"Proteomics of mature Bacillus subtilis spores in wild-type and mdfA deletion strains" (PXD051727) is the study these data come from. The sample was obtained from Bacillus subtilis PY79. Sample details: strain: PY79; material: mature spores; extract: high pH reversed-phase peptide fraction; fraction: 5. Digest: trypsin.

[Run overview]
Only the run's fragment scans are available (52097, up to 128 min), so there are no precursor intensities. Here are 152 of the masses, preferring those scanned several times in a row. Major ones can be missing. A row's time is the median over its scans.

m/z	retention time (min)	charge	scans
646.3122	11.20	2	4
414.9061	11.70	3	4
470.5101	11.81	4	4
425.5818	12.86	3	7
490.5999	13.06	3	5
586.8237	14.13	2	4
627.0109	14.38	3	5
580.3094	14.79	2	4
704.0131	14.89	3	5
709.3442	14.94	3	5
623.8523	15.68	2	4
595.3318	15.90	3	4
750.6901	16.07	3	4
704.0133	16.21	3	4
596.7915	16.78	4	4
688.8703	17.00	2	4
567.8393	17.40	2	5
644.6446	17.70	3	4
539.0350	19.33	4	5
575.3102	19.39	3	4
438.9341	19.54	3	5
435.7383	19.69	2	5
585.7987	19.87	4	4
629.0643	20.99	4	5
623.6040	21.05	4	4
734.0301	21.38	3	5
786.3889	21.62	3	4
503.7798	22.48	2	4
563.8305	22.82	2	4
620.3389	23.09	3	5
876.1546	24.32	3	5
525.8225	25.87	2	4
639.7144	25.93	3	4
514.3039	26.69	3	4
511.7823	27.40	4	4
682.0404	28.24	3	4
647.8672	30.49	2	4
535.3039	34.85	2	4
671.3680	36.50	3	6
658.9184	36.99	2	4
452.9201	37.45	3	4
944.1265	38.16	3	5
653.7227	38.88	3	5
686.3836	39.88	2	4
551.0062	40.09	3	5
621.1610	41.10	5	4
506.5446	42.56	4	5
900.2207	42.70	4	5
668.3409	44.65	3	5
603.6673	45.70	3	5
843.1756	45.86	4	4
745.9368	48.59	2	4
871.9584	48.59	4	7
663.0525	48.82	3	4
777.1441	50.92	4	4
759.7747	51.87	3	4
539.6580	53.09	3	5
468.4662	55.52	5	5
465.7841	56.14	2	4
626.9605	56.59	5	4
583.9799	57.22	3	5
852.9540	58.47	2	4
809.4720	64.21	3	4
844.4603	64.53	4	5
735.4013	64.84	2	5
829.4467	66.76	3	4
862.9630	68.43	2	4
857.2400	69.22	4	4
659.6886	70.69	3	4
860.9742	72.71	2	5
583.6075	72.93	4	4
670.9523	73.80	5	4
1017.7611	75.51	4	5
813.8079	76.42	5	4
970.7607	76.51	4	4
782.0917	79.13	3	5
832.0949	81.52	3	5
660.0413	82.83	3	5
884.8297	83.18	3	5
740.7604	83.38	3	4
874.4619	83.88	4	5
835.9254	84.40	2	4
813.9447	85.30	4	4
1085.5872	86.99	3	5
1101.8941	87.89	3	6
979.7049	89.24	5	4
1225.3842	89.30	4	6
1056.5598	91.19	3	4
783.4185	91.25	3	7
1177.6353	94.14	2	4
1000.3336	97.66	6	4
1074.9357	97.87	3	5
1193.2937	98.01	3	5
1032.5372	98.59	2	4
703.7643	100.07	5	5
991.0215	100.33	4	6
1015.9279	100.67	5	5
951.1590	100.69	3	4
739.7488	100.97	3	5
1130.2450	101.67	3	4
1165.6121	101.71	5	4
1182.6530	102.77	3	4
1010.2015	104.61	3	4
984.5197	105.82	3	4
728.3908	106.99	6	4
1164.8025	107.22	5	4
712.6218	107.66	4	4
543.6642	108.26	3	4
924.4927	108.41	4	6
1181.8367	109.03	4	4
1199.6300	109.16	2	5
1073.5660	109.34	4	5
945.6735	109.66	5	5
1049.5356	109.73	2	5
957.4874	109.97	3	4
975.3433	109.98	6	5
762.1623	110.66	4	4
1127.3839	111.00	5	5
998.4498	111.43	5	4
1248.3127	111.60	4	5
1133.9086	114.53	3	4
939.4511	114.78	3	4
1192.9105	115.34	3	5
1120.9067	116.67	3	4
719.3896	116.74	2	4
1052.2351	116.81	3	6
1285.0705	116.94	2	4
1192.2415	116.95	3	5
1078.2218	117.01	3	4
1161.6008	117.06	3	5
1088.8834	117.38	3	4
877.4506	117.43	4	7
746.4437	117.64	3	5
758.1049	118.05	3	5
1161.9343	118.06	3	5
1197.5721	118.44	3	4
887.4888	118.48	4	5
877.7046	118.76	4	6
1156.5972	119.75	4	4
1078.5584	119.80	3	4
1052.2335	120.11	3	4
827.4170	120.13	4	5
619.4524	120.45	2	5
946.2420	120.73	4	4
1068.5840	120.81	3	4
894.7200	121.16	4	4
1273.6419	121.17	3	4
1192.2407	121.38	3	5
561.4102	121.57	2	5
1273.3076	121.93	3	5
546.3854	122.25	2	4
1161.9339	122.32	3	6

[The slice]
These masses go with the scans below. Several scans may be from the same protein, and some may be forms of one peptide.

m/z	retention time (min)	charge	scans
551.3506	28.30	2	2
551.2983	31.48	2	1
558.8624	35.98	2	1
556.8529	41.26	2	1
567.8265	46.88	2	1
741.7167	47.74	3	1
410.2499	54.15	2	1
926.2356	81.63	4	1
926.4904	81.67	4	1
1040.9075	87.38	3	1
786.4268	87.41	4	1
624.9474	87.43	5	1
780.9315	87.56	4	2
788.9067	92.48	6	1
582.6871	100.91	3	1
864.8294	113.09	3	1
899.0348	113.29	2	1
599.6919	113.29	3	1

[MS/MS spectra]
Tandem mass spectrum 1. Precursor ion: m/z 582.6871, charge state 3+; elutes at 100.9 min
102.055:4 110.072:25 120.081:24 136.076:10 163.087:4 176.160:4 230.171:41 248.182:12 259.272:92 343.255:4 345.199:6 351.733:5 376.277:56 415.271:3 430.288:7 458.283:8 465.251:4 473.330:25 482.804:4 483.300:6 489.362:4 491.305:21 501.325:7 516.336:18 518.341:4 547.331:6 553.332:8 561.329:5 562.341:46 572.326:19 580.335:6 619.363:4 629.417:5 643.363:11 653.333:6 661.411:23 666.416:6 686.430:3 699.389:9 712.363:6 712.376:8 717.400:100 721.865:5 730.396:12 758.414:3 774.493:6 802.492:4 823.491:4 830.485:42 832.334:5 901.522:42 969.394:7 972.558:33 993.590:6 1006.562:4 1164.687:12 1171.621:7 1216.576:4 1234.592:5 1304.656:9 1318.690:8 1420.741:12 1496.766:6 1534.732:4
Matches:
  (tmt)-SIATDIAALVADK(tmt), toss-up
  (tmt)-SIATDIAAIVADK(tmt), toss-up
Fragment annotation (top candidate):
717.40	b5
376.28	y1
562.34	y3
901.52	b7
830.49	b6
230.17	tag ion
972.56	b8
473.33	a3
661.41	y4
491.31	y2
699.39	b5-H2O
430.29	b2
501.33	b3
774.49	y5
802.49	a6

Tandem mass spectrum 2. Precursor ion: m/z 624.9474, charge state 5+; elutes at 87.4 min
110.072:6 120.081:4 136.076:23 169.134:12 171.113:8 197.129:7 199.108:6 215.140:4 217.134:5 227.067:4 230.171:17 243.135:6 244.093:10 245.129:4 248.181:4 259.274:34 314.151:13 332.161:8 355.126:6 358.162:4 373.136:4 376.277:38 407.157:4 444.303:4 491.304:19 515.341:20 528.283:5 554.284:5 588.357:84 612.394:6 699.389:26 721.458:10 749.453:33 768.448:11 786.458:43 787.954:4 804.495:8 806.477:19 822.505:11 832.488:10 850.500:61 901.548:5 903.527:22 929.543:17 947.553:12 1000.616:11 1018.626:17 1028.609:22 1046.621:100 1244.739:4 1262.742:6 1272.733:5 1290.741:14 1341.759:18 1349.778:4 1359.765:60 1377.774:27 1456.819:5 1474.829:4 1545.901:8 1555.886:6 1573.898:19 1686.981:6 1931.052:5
Matches:
  (tmt)-ITAPHTPVPFSPVLEDQYLPTPDK(tmt), near certain
Fragment annotation:
1046.62	b8
588.36	y3
850.50	b6
1359.77	b11-H2O
786.46	y5
376.28	y1
749.45	b5
1377.77	b11
136.08	imm Y
1028.61	b8-H2O
515.34	b3
1573.90	b13
491.30	y2
1018.63	a8
929.54	b7-H2O
230.17	tag ion
1290.74	b10
314.15	PFS-H2O internal
947.55	b7
169.13	PV-CO internal
822.51	a6
768.45	y5-H2O
832.49	b6-H2O
721.46	a5
244.09	DQ internal
171.11	TP-CO internal
1545.90	a13
332.16	PFS internal
197.13	PV internal
1555.89	b13-H2O
110.07	imm H
612.39	b4
243.14	LE internal
355.13	EDQ-H2O internal
199.11	TP internal
1686.98	b14
1262.74	a10
1272.73	b10-H2O
528.28	PVPFS internal
1456.82	b12-H2O
1931.05	b16
217.13	PF-CO internal
554.28	PVLED internal
1474.83	b12
373.14	EDQ internal
1349.78	a11
444.30	b2
407.16	DQY internal
215.14	LE-CO internal
245.13	PF internal
120.08	imm F
358.16	LED internal

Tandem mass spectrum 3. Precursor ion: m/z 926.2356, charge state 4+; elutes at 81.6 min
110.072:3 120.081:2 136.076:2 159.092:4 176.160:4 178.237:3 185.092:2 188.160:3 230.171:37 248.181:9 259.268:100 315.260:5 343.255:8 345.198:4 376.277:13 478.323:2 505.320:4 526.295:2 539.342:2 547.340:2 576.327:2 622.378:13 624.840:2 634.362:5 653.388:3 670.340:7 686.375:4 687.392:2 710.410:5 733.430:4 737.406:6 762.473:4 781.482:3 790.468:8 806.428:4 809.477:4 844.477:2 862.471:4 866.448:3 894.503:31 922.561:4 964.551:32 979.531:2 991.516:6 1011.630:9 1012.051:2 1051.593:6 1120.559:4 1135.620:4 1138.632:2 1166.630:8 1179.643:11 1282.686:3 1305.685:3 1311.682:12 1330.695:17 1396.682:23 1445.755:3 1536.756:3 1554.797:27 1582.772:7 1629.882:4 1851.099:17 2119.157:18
Matches:
  (tmt)-DK(tmt)FDSQC(cam)GWPSFTK(tmt)PIEEEVEEK(tmt), near certain
Fragment annotation:
230.17	tag ion
964.55	b4
1330.70	y9
376.28	y1
1179.64	b6
790.47	PSFTK(tmt) internal
1582.77	b9
670.34	b7++
991.52	y6
1051.59	b5
634.36	y3
159.09	imm W
862.47	y5
505.32	y2
345.20	b1
1120.56	y7
733.43	y4
1282.69	b16-H2O++
120.08	imm F
1012.05	y13++
526.30	b5++
844.48	y10++

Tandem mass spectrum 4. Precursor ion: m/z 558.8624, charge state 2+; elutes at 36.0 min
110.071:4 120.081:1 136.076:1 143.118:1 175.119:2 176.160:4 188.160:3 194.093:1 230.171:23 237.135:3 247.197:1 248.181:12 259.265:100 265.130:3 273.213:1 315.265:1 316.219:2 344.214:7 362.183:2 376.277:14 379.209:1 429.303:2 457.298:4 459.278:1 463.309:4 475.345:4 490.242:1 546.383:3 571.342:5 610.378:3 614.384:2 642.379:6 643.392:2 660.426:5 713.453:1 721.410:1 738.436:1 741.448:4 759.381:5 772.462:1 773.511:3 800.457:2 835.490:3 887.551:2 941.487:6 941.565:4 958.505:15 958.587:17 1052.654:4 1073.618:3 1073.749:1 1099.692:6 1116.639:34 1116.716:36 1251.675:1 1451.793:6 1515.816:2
Matches:
  (tmt)-AGVNAVK(tmt), very likely
Fragment annotation:
1116.72	prec
230.17	tag ion
376.28	y1
642.38	b5
571.34	b4
660.43	y4
741.45	b6
475.35	y2
457.30	b3
546.38	y3
429.30	a3
614.38	a5
273.21	a1
713.45	a6

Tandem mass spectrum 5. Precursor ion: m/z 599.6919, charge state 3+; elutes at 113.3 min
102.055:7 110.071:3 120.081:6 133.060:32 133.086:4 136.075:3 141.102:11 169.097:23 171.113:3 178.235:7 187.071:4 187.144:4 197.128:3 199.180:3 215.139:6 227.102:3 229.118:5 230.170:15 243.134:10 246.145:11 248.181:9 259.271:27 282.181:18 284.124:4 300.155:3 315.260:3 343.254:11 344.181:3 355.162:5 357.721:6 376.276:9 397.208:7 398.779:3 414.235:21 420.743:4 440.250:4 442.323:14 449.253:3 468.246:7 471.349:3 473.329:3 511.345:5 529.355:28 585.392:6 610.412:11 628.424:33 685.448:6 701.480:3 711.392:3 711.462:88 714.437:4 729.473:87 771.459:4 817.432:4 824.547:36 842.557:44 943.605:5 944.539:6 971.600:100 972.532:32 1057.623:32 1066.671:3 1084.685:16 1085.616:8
Matches:
  (tmt)-IVSVTLELLGEPALN, near certain
Fragment annotation:
971.60	b7
711.46	b5-H2O
729.47	b5
842.56	b6
824.55	b6-H2O
628.42	b4
133.06	y1
529.36	b3
169.10	PA internal
414.24	y4
282.18	PAL internal
1084.69	b8
230.17	tag ion
442.32	b2
343.25	b1
246.15	y2
610.41	b4-H2O
141.10	PA-CO internal
243.13	LE internal
102.06	imm E
397.21	y4-NH3
215.14	TL internal
943.61	a7
511.35	b3-H2O
355.16	GEPA internal
229.12	y2-NH3
187.07	GE internal
284.12	GEP internal
187.14	TL-CO internal
197.13	TL-H2O internal
1066.67	b8-H2O
315.26	a1
300.16	y3-NH3
701.48	a5
171.11	LG internal
344.18	TLE internal
227.10	EP internal

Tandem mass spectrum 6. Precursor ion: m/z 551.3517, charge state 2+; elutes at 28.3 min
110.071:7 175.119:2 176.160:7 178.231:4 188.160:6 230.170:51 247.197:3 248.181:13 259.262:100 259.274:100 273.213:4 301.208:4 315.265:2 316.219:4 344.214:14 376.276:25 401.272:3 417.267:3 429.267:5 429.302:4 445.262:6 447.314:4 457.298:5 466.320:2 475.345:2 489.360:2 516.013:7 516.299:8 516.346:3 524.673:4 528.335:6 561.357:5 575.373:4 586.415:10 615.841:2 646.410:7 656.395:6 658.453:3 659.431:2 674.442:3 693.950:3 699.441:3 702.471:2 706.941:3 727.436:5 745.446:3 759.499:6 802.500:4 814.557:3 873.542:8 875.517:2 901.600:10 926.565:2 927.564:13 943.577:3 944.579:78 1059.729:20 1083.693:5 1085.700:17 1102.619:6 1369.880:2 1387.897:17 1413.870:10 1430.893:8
Matches:
  (tmt)-AASGPIK(tmt), toss-up
Fragment annotation:
230.17	tag ion
376.28	y1
586.42	y3
516.30	b4
273.21	a1
301.21	b1
489.36	y2

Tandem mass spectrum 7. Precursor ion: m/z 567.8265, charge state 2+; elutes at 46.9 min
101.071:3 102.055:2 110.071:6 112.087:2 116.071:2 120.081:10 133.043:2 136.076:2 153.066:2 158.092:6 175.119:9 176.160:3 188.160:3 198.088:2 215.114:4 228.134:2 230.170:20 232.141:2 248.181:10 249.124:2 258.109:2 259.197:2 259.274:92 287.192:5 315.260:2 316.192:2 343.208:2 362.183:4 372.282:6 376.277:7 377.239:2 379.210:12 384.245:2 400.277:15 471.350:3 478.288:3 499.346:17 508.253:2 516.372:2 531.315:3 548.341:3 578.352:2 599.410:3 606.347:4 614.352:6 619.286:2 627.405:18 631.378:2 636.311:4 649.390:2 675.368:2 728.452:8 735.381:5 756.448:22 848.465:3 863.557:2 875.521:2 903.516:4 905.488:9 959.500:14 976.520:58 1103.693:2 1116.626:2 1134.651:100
Matches:
  (tmt)-GLVQEFGR, near certain
Fragment annotation:
1134.65	prec
756.45	b5
230.17	tag ion
627.41	b4
499.35	b3
400.28	b2
379.21	y3
120.08	imm F
175.12	y1
728.45	a5
372.28	a2
158.09	y1-NH3
735.38	y6
287.19	b1
362.18	y3-NH3
903.52	b6
636.31	y5
215.11	y2-NH3
848.47	y7
471.35	a3
599.41	a4
101.07	imm Q
875.52	a6
112.09	imm R-NH3
508.25	y4
232.14	y2
619.29	y5-NH3
102.06	imm E
259.20	a1

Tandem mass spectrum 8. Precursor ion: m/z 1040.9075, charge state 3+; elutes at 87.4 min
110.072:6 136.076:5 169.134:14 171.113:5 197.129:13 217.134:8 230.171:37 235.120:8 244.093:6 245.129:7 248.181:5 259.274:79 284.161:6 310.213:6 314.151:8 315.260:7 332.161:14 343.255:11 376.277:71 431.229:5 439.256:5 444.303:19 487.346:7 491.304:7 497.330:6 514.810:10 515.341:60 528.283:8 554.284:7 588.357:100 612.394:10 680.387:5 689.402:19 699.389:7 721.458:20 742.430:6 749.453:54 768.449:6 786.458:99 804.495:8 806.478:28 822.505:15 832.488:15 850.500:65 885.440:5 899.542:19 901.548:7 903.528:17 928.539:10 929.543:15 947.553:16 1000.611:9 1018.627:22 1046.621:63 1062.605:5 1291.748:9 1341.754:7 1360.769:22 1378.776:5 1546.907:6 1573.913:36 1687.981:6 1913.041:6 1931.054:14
The same neutral mass as scan 2, at another charge and at about the same time. Shared peaks include scan 2's b6, b7, b8, b16, y1, y2, y3 and y5.
Matches:
  (tmt)-ITAPHTPVPFSPVLEDQYLPTPDK(tmt), near certain
Fragment annotation:
588.36	y3
786.46	y5
376.28	y1
850.50	b6
1046.62	b8
515.34	b3
749.45	b5
230.17	tag ion
1018.63	a8
721.46	a5
899.54	y6
689.40	y4
444.30	b2
947.55	b7
832.49	b6-H2O
822.51	a6
929.54	b7-H2O
332.16	PFS internal
1931.05	b16
169.13	PV-CO internal
197.13	PV internal
343.26	b1
612.39	b4
514.81	b8-H2O++
528.28	PVPFS internal
314.15	PFS-H2O internal
235.12	PH internal
217.13	PF-CO internal
554.28	PVLED internal
487.35	a3
245.13	PF internal
315.26	a1
491.30	y2
284.16	SPV internal
768.45	y5-H2O
244.09	DQ internal
310.21	PVL internal
1913.04	b16-H2O
497.33	b3-H2O
110.07	imm H
439.26	PVLE internal
680.39	b11-H2O++
431.23	VPFS internal
1062.61	y7
136.08	imm Y

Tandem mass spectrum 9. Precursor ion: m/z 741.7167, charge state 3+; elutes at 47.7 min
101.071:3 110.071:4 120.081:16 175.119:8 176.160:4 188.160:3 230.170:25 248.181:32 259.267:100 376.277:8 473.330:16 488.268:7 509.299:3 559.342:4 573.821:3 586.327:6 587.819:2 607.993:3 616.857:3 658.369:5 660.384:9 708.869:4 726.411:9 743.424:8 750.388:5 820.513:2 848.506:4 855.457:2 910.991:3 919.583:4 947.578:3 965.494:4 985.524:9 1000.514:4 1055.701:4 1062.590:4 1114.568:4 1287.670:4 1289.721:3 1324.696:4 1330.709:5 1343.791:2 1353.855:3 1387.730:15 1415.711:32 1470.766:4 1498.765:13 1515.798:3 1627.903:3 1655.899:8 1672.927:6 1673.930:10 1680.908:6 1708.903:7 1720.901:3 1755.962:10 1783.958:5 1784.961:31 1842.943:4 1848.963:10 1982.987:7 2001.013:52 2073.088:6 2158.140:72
Matches: no confident match

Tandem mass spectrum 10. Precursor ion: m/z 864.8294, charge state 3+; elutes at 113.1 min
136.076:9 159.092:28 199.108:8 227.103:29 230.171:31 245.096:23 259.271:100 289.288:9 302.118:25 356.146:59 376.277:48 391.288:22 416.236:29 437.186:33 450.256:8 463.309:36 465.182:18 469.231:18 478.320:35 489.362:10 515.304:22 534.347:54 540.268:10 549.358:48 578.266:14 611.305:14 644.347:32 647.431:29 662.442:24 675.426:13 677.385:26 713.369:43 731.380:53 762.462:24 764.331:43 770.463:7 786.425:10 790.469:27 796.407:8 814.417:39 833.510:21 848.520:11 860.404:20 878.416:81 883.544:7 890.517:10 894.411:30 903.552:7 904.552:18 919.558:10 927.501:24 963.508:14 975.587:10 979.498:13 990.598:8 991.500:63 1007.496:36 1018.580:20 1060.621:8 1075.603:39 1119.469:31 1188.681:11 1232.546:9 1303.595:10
Matches:
  (tmt)-GYLNILDGILTEGIQSGEIK(tmt) isolated at M+1, toss-up
  (tmt)-GYLNILDGILTEGIQSGELK(tmt) isolated at M+1, toss-up
Fragment annotation (top candidate):
376.28	y1
1075.60	b8
230.17	tag ion
790.47	b5
677.39	b4
762.46	y5
1018.58	b7
904.55	b6 iso1
675.43	y4
1188.68	b9
890.52	y6
489.36	y2
136.08	imm Y
1060.62	y8
450.26	b2
903.55	b6

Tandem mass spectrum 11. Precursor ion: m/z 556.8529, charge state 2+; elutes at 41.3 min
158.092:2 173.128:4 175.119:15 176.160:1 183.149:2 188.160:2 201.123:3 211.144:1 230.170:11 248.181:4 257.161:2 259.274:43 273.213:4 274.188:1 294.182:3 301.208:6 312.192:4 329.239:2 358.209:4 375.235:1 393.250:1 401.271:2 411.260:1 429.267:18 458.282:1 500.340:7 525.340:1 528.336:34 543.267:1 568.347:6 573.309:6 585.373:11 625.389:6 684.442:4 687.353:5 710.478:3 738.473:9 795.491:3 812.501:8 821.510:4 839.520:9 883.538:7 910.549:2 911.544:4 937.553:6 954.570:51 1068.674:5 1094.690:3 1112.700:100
Matches:
  (tmt)-AQVPITVR, near certain
Fragment annotation:
1112.70	prec
528.34	b3
429.27	b2
175.12	y1
585.37	y5
230.17	tag ion
839.52	b6
738.47	b5
812.50	y7
500.34	a3
301.21	b1
625.39	b4
568.35	y5-NH3
821.51	b6-H2O
684.44	y6
273.21	a1
312.19	PIT internal
358.21	y3-NH3
710.48	a5
294.18	PIT-H2O internal
401.27	a2
158.09	y1-NH3
257.16	y2-NH3
274.19	y2
411.26	b2-H2O
375.24	y3

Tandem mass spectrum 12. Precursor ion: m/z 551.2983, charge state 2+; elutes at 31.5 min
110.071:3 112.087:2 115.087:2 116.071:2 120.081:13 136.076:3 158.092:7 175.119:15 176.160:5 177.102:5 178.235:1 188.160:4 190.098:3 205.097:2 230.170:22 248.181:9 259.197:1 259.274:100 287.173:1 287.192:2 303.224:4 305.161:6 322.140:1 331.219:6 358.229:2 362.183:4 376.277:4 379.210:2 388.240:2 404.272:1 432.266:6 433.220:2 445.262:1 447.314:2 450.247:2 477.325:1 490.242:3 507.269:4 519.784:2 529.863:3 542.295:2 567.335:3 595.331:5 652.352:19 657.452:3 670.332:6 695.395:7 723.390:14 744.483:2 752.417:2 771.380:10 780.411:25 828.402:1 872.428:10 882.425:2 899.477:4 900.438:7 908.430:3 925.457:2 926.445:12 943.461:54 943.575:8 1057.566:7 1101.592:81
Matches:
  (tmt)-TTYGAGFR, near certain
Fragment annotation:
1101.59	prec
780.41	b6
230.17	tag ion
652.35	b4
175.12	y1
723.39	b5
120.08	imm F
771.38	y7
695.40	a5
158.09	y1-NH3
432.27	b2
670.33	y6
305.16	y2-NH3
331.22	b1
595.33	b3
507.27	y5
362.18	y3-NH3
303.22	a1
490.24	y5-NH3
567.34	a3
136.08	imm Y
752.42	a6
542.30	prec-H2O++
112.09	imm R-NH3
379.21	y3
433.22	y4-NH3
450.25	y4
404.27	a2
322.14	TYG internal

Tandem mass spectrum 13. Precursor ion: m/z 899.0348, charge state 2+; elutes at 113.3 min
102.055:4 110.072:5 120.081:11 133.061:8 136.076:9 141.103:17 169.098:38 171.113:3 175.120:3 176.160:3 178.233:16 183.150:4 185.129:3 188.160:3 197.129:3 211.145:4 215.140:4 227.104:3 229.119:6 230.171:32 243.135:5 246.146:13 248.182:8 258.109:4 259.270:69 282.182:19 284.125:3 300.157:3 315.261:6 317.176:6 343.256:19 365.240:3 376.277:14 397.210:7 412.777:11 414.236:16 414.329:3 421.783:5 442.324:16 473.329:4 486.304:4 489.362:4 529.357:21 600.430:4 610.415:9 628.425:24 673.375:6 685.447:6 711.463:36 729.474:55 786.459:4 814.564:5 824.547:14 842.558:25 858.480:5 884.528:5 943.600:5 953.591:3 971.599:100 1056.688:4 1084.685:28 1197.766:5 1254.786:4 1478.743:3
The same neutral mass as scan 5, at another charge and at about the same time. Recurring here: that scan's b4, b5, b6, b7, b8, y1, y2 and y4.
Matches:
  (tmt)-IVSVTLELLGEPALN, near certain
Fragment annotation:
971.60	b7
729.47	b5
169.10	PA internal
711.46	b5-H2O
230.17	tag ion
1084.69	b8
842.56	b6
628.43	b4
529.36	b3
343.26	b1
282.18	PAL internal
141.10	PA-CO internal
442.32	b2
414.24	y4
824.55	b6-H2O
246.15	y2
610.42	b4-H2O
133.06	y1
397.21	y4-NH3
315.26	a1
229.12	y2-NH3
814.56	a6
943.60	a7
1197.77	b9
243.14	LE internal
102.06	imm E
600.43	a4
1254.79	b10
215.14	TL internal
1056.69	a8
171.11	LG internal
227.10	EP internal
284.13	GEP internal
953.59	b7-H2O
300.16	y3-NH3
197.13	TL-H2O internal
414.33	a2
185.13	AL internal

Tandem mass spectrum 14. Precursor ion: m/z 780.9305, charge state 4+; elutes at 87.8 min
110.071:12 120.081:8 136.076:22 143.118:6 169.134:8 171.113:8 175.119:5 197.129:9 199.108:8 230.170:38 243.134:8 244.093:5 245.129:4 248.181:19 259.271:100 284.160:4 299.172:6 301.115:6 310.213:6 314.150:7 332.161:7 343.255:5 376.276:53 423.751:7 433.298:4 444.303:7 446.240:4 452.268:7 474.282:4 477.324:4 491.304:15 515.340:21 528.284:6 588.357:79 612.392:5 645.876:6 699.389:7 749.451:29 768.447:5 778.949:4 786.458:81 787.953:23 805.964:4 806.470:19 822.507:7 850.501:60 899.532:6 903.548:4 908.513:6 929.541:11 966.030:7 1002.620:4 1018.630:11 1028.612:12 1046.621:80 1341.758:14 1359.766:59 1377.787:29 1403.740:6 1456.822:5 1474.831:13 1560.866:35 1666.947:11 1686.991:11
Same neutral mass as scan 2, at another charge and at about the same time. The peaks in common include that scan's b8, b11, b12, b14, y1, y2, y3 and y5.
Matches:
  (tmt)-ITAPHTPVPFSPVLEDQYLPTPDK(tmt), near certain
Fragment annotation:
786.46	y5
1046.62	b8
588.36	y3
850.50	b6
1359.77	b11-H2O
376.28	y1
230.17	tag ion
1560.87	prec++
1377.79	b11
749.45	b5
136.08	imm Y
515.34	b3
491.30	y2
1474.83	b12
110.07	imm H
1028.61	b8-H2O
1018.63	a8
929.54	b7-H2O
1686.99	b14
197.13	PV internal
199.11	TP internal
169.13	PV-CO internal
171.11	TP-CO internal
120.08	imm F
243.13	LE internal
332.16	PFS internal
314.15	PFS-H2O internal
822.51	a6
444.30	b2
966.03	b16++
908.51	b15++
645.88	b10++
310.21	PVL internal
528.28	PVPFS internal
343.26	b1
612.39	b4
1456.82	b12-H2O
768.45	y5-H2O
244.09	DQ internal
284.16	SPV internal
245.13	PF internal
474.28	b7++

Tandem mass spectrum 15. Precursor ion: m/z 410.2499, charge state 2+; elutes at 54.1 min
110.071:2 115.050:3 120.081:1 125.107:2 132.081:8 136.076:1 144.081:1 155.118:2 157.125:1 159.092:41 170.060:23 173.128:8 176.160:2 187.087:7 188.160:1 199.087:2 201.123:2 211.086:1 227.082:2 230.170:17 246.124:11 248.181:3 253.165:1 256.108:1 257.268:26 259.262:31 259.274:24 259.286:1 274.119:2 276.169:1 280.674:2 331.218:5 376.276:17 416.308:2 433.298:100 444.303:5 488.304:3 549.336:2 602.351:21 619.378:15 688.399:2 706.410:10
Matches: not identified

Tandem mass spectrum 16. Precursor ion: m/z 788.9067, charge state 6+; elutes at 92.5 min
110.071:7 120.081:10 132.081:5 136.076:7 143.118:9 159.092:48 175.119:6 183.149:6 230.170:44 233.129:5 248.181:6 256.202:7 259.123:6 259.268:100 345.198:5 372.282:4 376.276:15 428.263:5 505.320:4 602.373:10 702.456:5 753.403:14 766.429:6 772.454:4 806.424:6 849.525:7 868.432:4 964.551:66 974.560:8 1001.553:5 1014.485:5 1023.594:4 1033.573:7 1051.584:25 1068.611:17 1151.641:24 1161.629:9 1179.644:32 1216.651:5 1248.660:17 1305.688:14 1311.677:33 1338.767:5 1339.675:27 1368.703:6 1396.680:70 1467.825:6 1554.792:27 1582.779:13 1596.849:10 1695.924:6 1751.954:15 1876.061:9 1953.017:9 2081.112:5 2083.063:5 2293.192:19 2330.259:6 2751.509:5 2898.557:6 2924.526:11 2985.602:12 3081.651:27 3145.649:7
Against scan 3, the neutral mass is about 1026.48 Da heavier. Recurring here: scan 3's b1, b4, b5, b6 and b9.
Matches:
  (tmt)-DK(tmt)FDSQC(cam)GWPSFTK(tmt)PIEEEVEEK(tmt)LDTSHGM(ox)IR, very likely
Fragment annotation:
964.55	b4
159.09	imm W
230.17	tag ion
1311.68	a7
1179.64	b6
1339.68	b7
1051.58	b5
1151.64	a6
2293.19	y18-CH4SO
753.40	y7-CH4SO
1582.78	b9
2985.60	y22-CH4SO
120.08	imm F
1596.85	y12-CH4SO
1161.63	b6-H2O
110.07	imm H
849.53	b3
1033.57	b5-H2O
1695.92	y13-CH4SO
175.12	y1
2898.56	y21-CH4SO
2083.06	y16-CH4SO
702.46	b2
345.20	b1
1338.77	y10-CH4SO
428.26	y4-CH4SO
2751.51	y20-CH4SO
868.43	y8-CH4SO
1023.59	a5

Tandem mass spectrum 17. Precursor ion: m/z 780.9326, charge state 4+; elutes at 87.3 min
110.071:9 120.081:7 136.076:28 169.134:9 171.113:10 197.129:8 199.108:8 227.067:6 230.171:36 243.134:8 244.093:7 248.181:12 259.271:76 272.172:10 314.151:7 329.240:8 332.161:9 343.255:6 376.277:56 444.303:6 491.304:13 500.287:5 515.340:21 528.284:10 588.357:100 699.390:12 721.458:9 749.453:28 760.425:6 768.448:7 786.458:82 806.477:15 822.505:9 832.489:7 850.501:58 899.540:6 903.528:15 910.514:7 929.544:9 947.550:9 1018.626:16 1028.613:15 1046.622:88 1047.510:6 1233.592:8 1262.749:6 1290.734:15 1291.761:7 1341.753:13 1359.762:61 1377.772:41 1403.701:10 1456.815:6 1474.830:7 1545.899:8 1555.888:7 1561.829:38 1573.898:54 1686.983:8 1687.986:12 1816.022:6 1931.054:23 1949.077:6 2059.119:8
Same neutral mass as scan 8, at another charge and at about the same time. Shared peaks include that scan's b7, b8, b16, y1, y2, y3, y5 and y6.
Matches:
  (tmt)-ITAPHTPVPFSPVLEDQYLPTPDK(tmt), near certain
Fragment annotation:
588.36	y3
1046.62	b8
786.46	y5
1359.76	b11-H2O
850.50	b6
376.28	y1
1573.90	b13
1377.77	b11
230.17	tag ion
136.08	imm Y
749.45	b5
1931.05	b16
515.34	b3
1018.63	a8
1028.61	b8-H2O
1290.73	b10
491.30	y2
1687.99	b14 iso1
528.28	PVPFS internal
171.11	TP-CO internal
169.13	PV-CO internal
929.54	b7-H2O
332.16	PFS internal
721.46	a5
110.07	imm H
947.55	b7
822.51	a6
197.13	PV internal
243.13	LE internal
2059.12	b17
1545.90	a13
199.11	TP internal
1686.98	b14
1474.83	b12
314.15	PFS-H2O internal
1555.89	b13-H2O
832.49	b6-H2O
244.09	DQ internal
768.45	y5-H2O
120.08	imm F
1456.82	b12-H2O
444.30	b2
1816.02	b15
343.26	b1
899.54	y6
1262.75	a10

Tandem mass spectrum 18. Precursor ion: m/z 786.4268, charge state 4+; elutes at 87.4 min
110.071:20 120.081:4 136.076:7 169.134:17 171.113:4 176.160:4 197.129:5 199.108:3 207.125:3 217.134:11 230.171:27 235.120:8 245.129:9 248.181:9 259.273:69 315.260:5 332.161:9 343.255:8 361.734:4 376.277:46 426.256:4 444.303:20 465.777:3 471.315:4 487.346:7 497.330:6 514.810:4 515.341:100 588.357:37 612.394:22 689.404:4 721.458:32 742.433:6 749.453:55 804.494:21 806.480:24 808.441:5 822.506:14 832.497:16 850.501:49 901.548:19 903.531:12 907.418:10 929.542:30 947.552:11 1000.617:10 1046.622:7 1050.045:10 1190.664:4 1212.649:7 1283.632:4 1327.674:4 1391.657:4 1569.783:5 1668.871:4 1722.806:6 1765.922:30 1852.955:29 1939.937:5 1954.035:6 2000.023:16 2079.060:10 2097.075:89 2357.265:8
Against scan 17, this peptide measures about 21.98 Da heavier. Shared peaks include that scan's b2, b3, b5, b6, b7, b8, y1 and y3.
Matches:
  (tmt)-ITAPHTPVPFSPVLEDQYLPTPDK(tmt) with a sodium ion in place of a proton (+21.982 Da); the site is not settled, very likely
Fragment annotation:
515.34	b3
2097.08	y16
749.45	b5
850.50	b6
376.28	y1
588.36	y3
721.46	a5
929.54	b7-H2O
1765.92	y13
1852.96	y14
230.17	tag ion
612.39	b4
110.07	imm H
444.30	b2
169.13	PV-CO internal
832.50	b6-H2O
2000.02	y15
822.51	a6
217.13	PF-CO internal
947.55	b7
2079.06	y16-H2O
245.13	PF internal
332.16	PFS internal
235.12	PH internal
343.26	b1
1046.62	b8
136.08	imm Y
487.35	a3
497.33	b3-H2O
197.13	PV internal
315.26	a1
514.81	b8-H2O++
171.11	TP-CO internal
1668.87	y12
1327.67	y9
1190.66	y8
120.08	imm F
689.40	y4
207.13	PH-CO internal
199.11	TP internal

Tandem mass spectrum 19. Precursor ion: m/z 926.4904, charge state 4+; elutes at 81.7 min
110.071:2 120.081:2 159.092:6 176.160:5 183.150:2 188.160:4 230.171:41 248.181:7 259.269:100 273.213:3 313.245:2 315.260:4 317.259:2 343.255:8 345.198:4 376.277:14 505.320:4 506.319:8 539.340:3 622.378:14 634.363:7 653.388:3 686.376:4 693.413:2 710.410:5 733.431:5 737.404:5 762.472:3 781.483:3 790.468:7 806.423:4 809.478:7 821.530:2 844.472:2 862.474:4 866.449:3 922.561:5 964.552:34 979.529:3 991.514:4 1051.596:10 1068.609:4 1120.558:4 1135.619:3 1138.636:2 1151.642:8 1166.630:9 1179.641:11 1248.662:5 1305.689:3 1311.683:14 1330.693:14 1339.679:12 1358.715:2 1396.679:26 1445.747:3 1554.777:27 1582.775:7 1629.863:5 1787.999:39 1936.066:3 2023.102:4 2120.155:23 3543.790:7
Matches:
  (tmt)-DK(tmt)FDSQC(cam)GWPSFTK(tmt)PIEEEVEEK(tmt) isolated at M+1, near certain
Fragment annotation:
230.17	tag ion
964.55	b4
1554.78	a9
2120.16	y14
376.28	y1
1330.69	y9
1311.68	a7
1339.68	b7
1179.64	b6
1151.64	a6
506.32	y2 iso1
790.47	PSFTK(tmt) internal
634.36	y3
1582.78	b9
159.09	imm W
733.43	y4
505.32	y2
1120.56	y7
345.20	b1
991.51	y6
2023.10	y13
862.47	y5
1936.07	y12
844.47	y10++
693.41	SFTK(tmt) internal
120.08	imm F
821.53	a3

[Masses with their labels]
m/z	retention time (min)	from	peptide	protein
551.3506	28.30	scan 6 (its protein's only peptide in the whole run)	(tmt)-AASGPIK(tmt) (only a guess)	T7SS effector LXG polymorphic toxin (A0AAQ3ENP4), if the peptide is right (rests on one peptide)
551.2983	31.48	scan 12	(tmt)-TTYGAGFR	acoB
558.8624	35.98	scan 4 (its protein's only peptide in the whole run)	(tmt)-AGVNAVK(tmt)	Phage tail tape measure protein (A0AAQ3ESD8) (rests on one peptide)
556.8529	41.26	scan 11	(tmt)-AQVPITVR	acoB
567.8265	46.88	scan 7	(tmt)-GLVQEFGR	acoB
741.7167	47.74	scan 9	not assigned	-
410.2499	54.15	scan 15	not assigned	-
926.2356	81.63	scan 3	(tmt)-DK(tmt)FDSQC(cam)GWPSFTK(tmt)PIEEEVEEK(tmt)	msrB
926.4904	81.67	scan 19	(tmt)-DK(tmt)FDSQC(cam)GWPSFTK(tmt)PIEEEVEEK(tmt) isolated at M+1	msrB
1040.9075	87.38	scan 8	(tmt)-ITAPHTPVPFSPVLEDQYLPTPDK(tmt)	acoB
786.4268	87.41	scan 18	(tmt)-ITAPHTPVPFSPVLEDQYLPTPDK(tmt) + a sodium ion in place of a proton (+21.982 Da) (site open)	acoB
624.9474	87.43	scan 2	(tmt)-ITAPHTPVPFSPVLEDQYLPTPDK(tmt)	acoB
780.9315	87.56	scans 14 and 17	(tmt)-ITAPHTPVPFSPVLEDQYLPTPDK(tmt)	acoB
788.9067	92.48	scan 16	(tmt)-DK(tmt)FDSQC(cam)GWPSFTK(tmt)PIEEEVEEK(tmt)LDTSHGM(ox)IR	msrB
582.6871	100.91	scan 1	(tmt)-SIATDIAALVADK(tmt) (I or L uncertain)	acoB
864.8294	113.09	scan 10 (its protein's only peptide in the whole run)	(tmt)-GYLNILDGILTEGIQSGEIK(tmt) isolated at M+1 (I or L uncertain)	fadR (rests on one peptide)
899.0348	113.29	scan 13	(tmt)-IVSVTLELLGEPALN	acoB
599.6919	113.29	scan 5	(tmt)-IVSVTLELLGEPALN	acoB

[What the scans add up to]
- Scans 1, 2, 5, 7, 8, 11, 12, 13, 14, 17 and 18: 6 peptides of Acetoin:2,6-dichlorophenolindophenol oxidoreductase subunit beta (acoB, O34591). These scans cover residues 56-63, 122-137, 280-292 and 304-342 of its 342 residues.
- Scans 3, 16 and 19: 2 peptides of Peptide methionine sulfoxide reductase MsrB (msrB, P54155). These scans cover residues 56-87 of its 143 residues.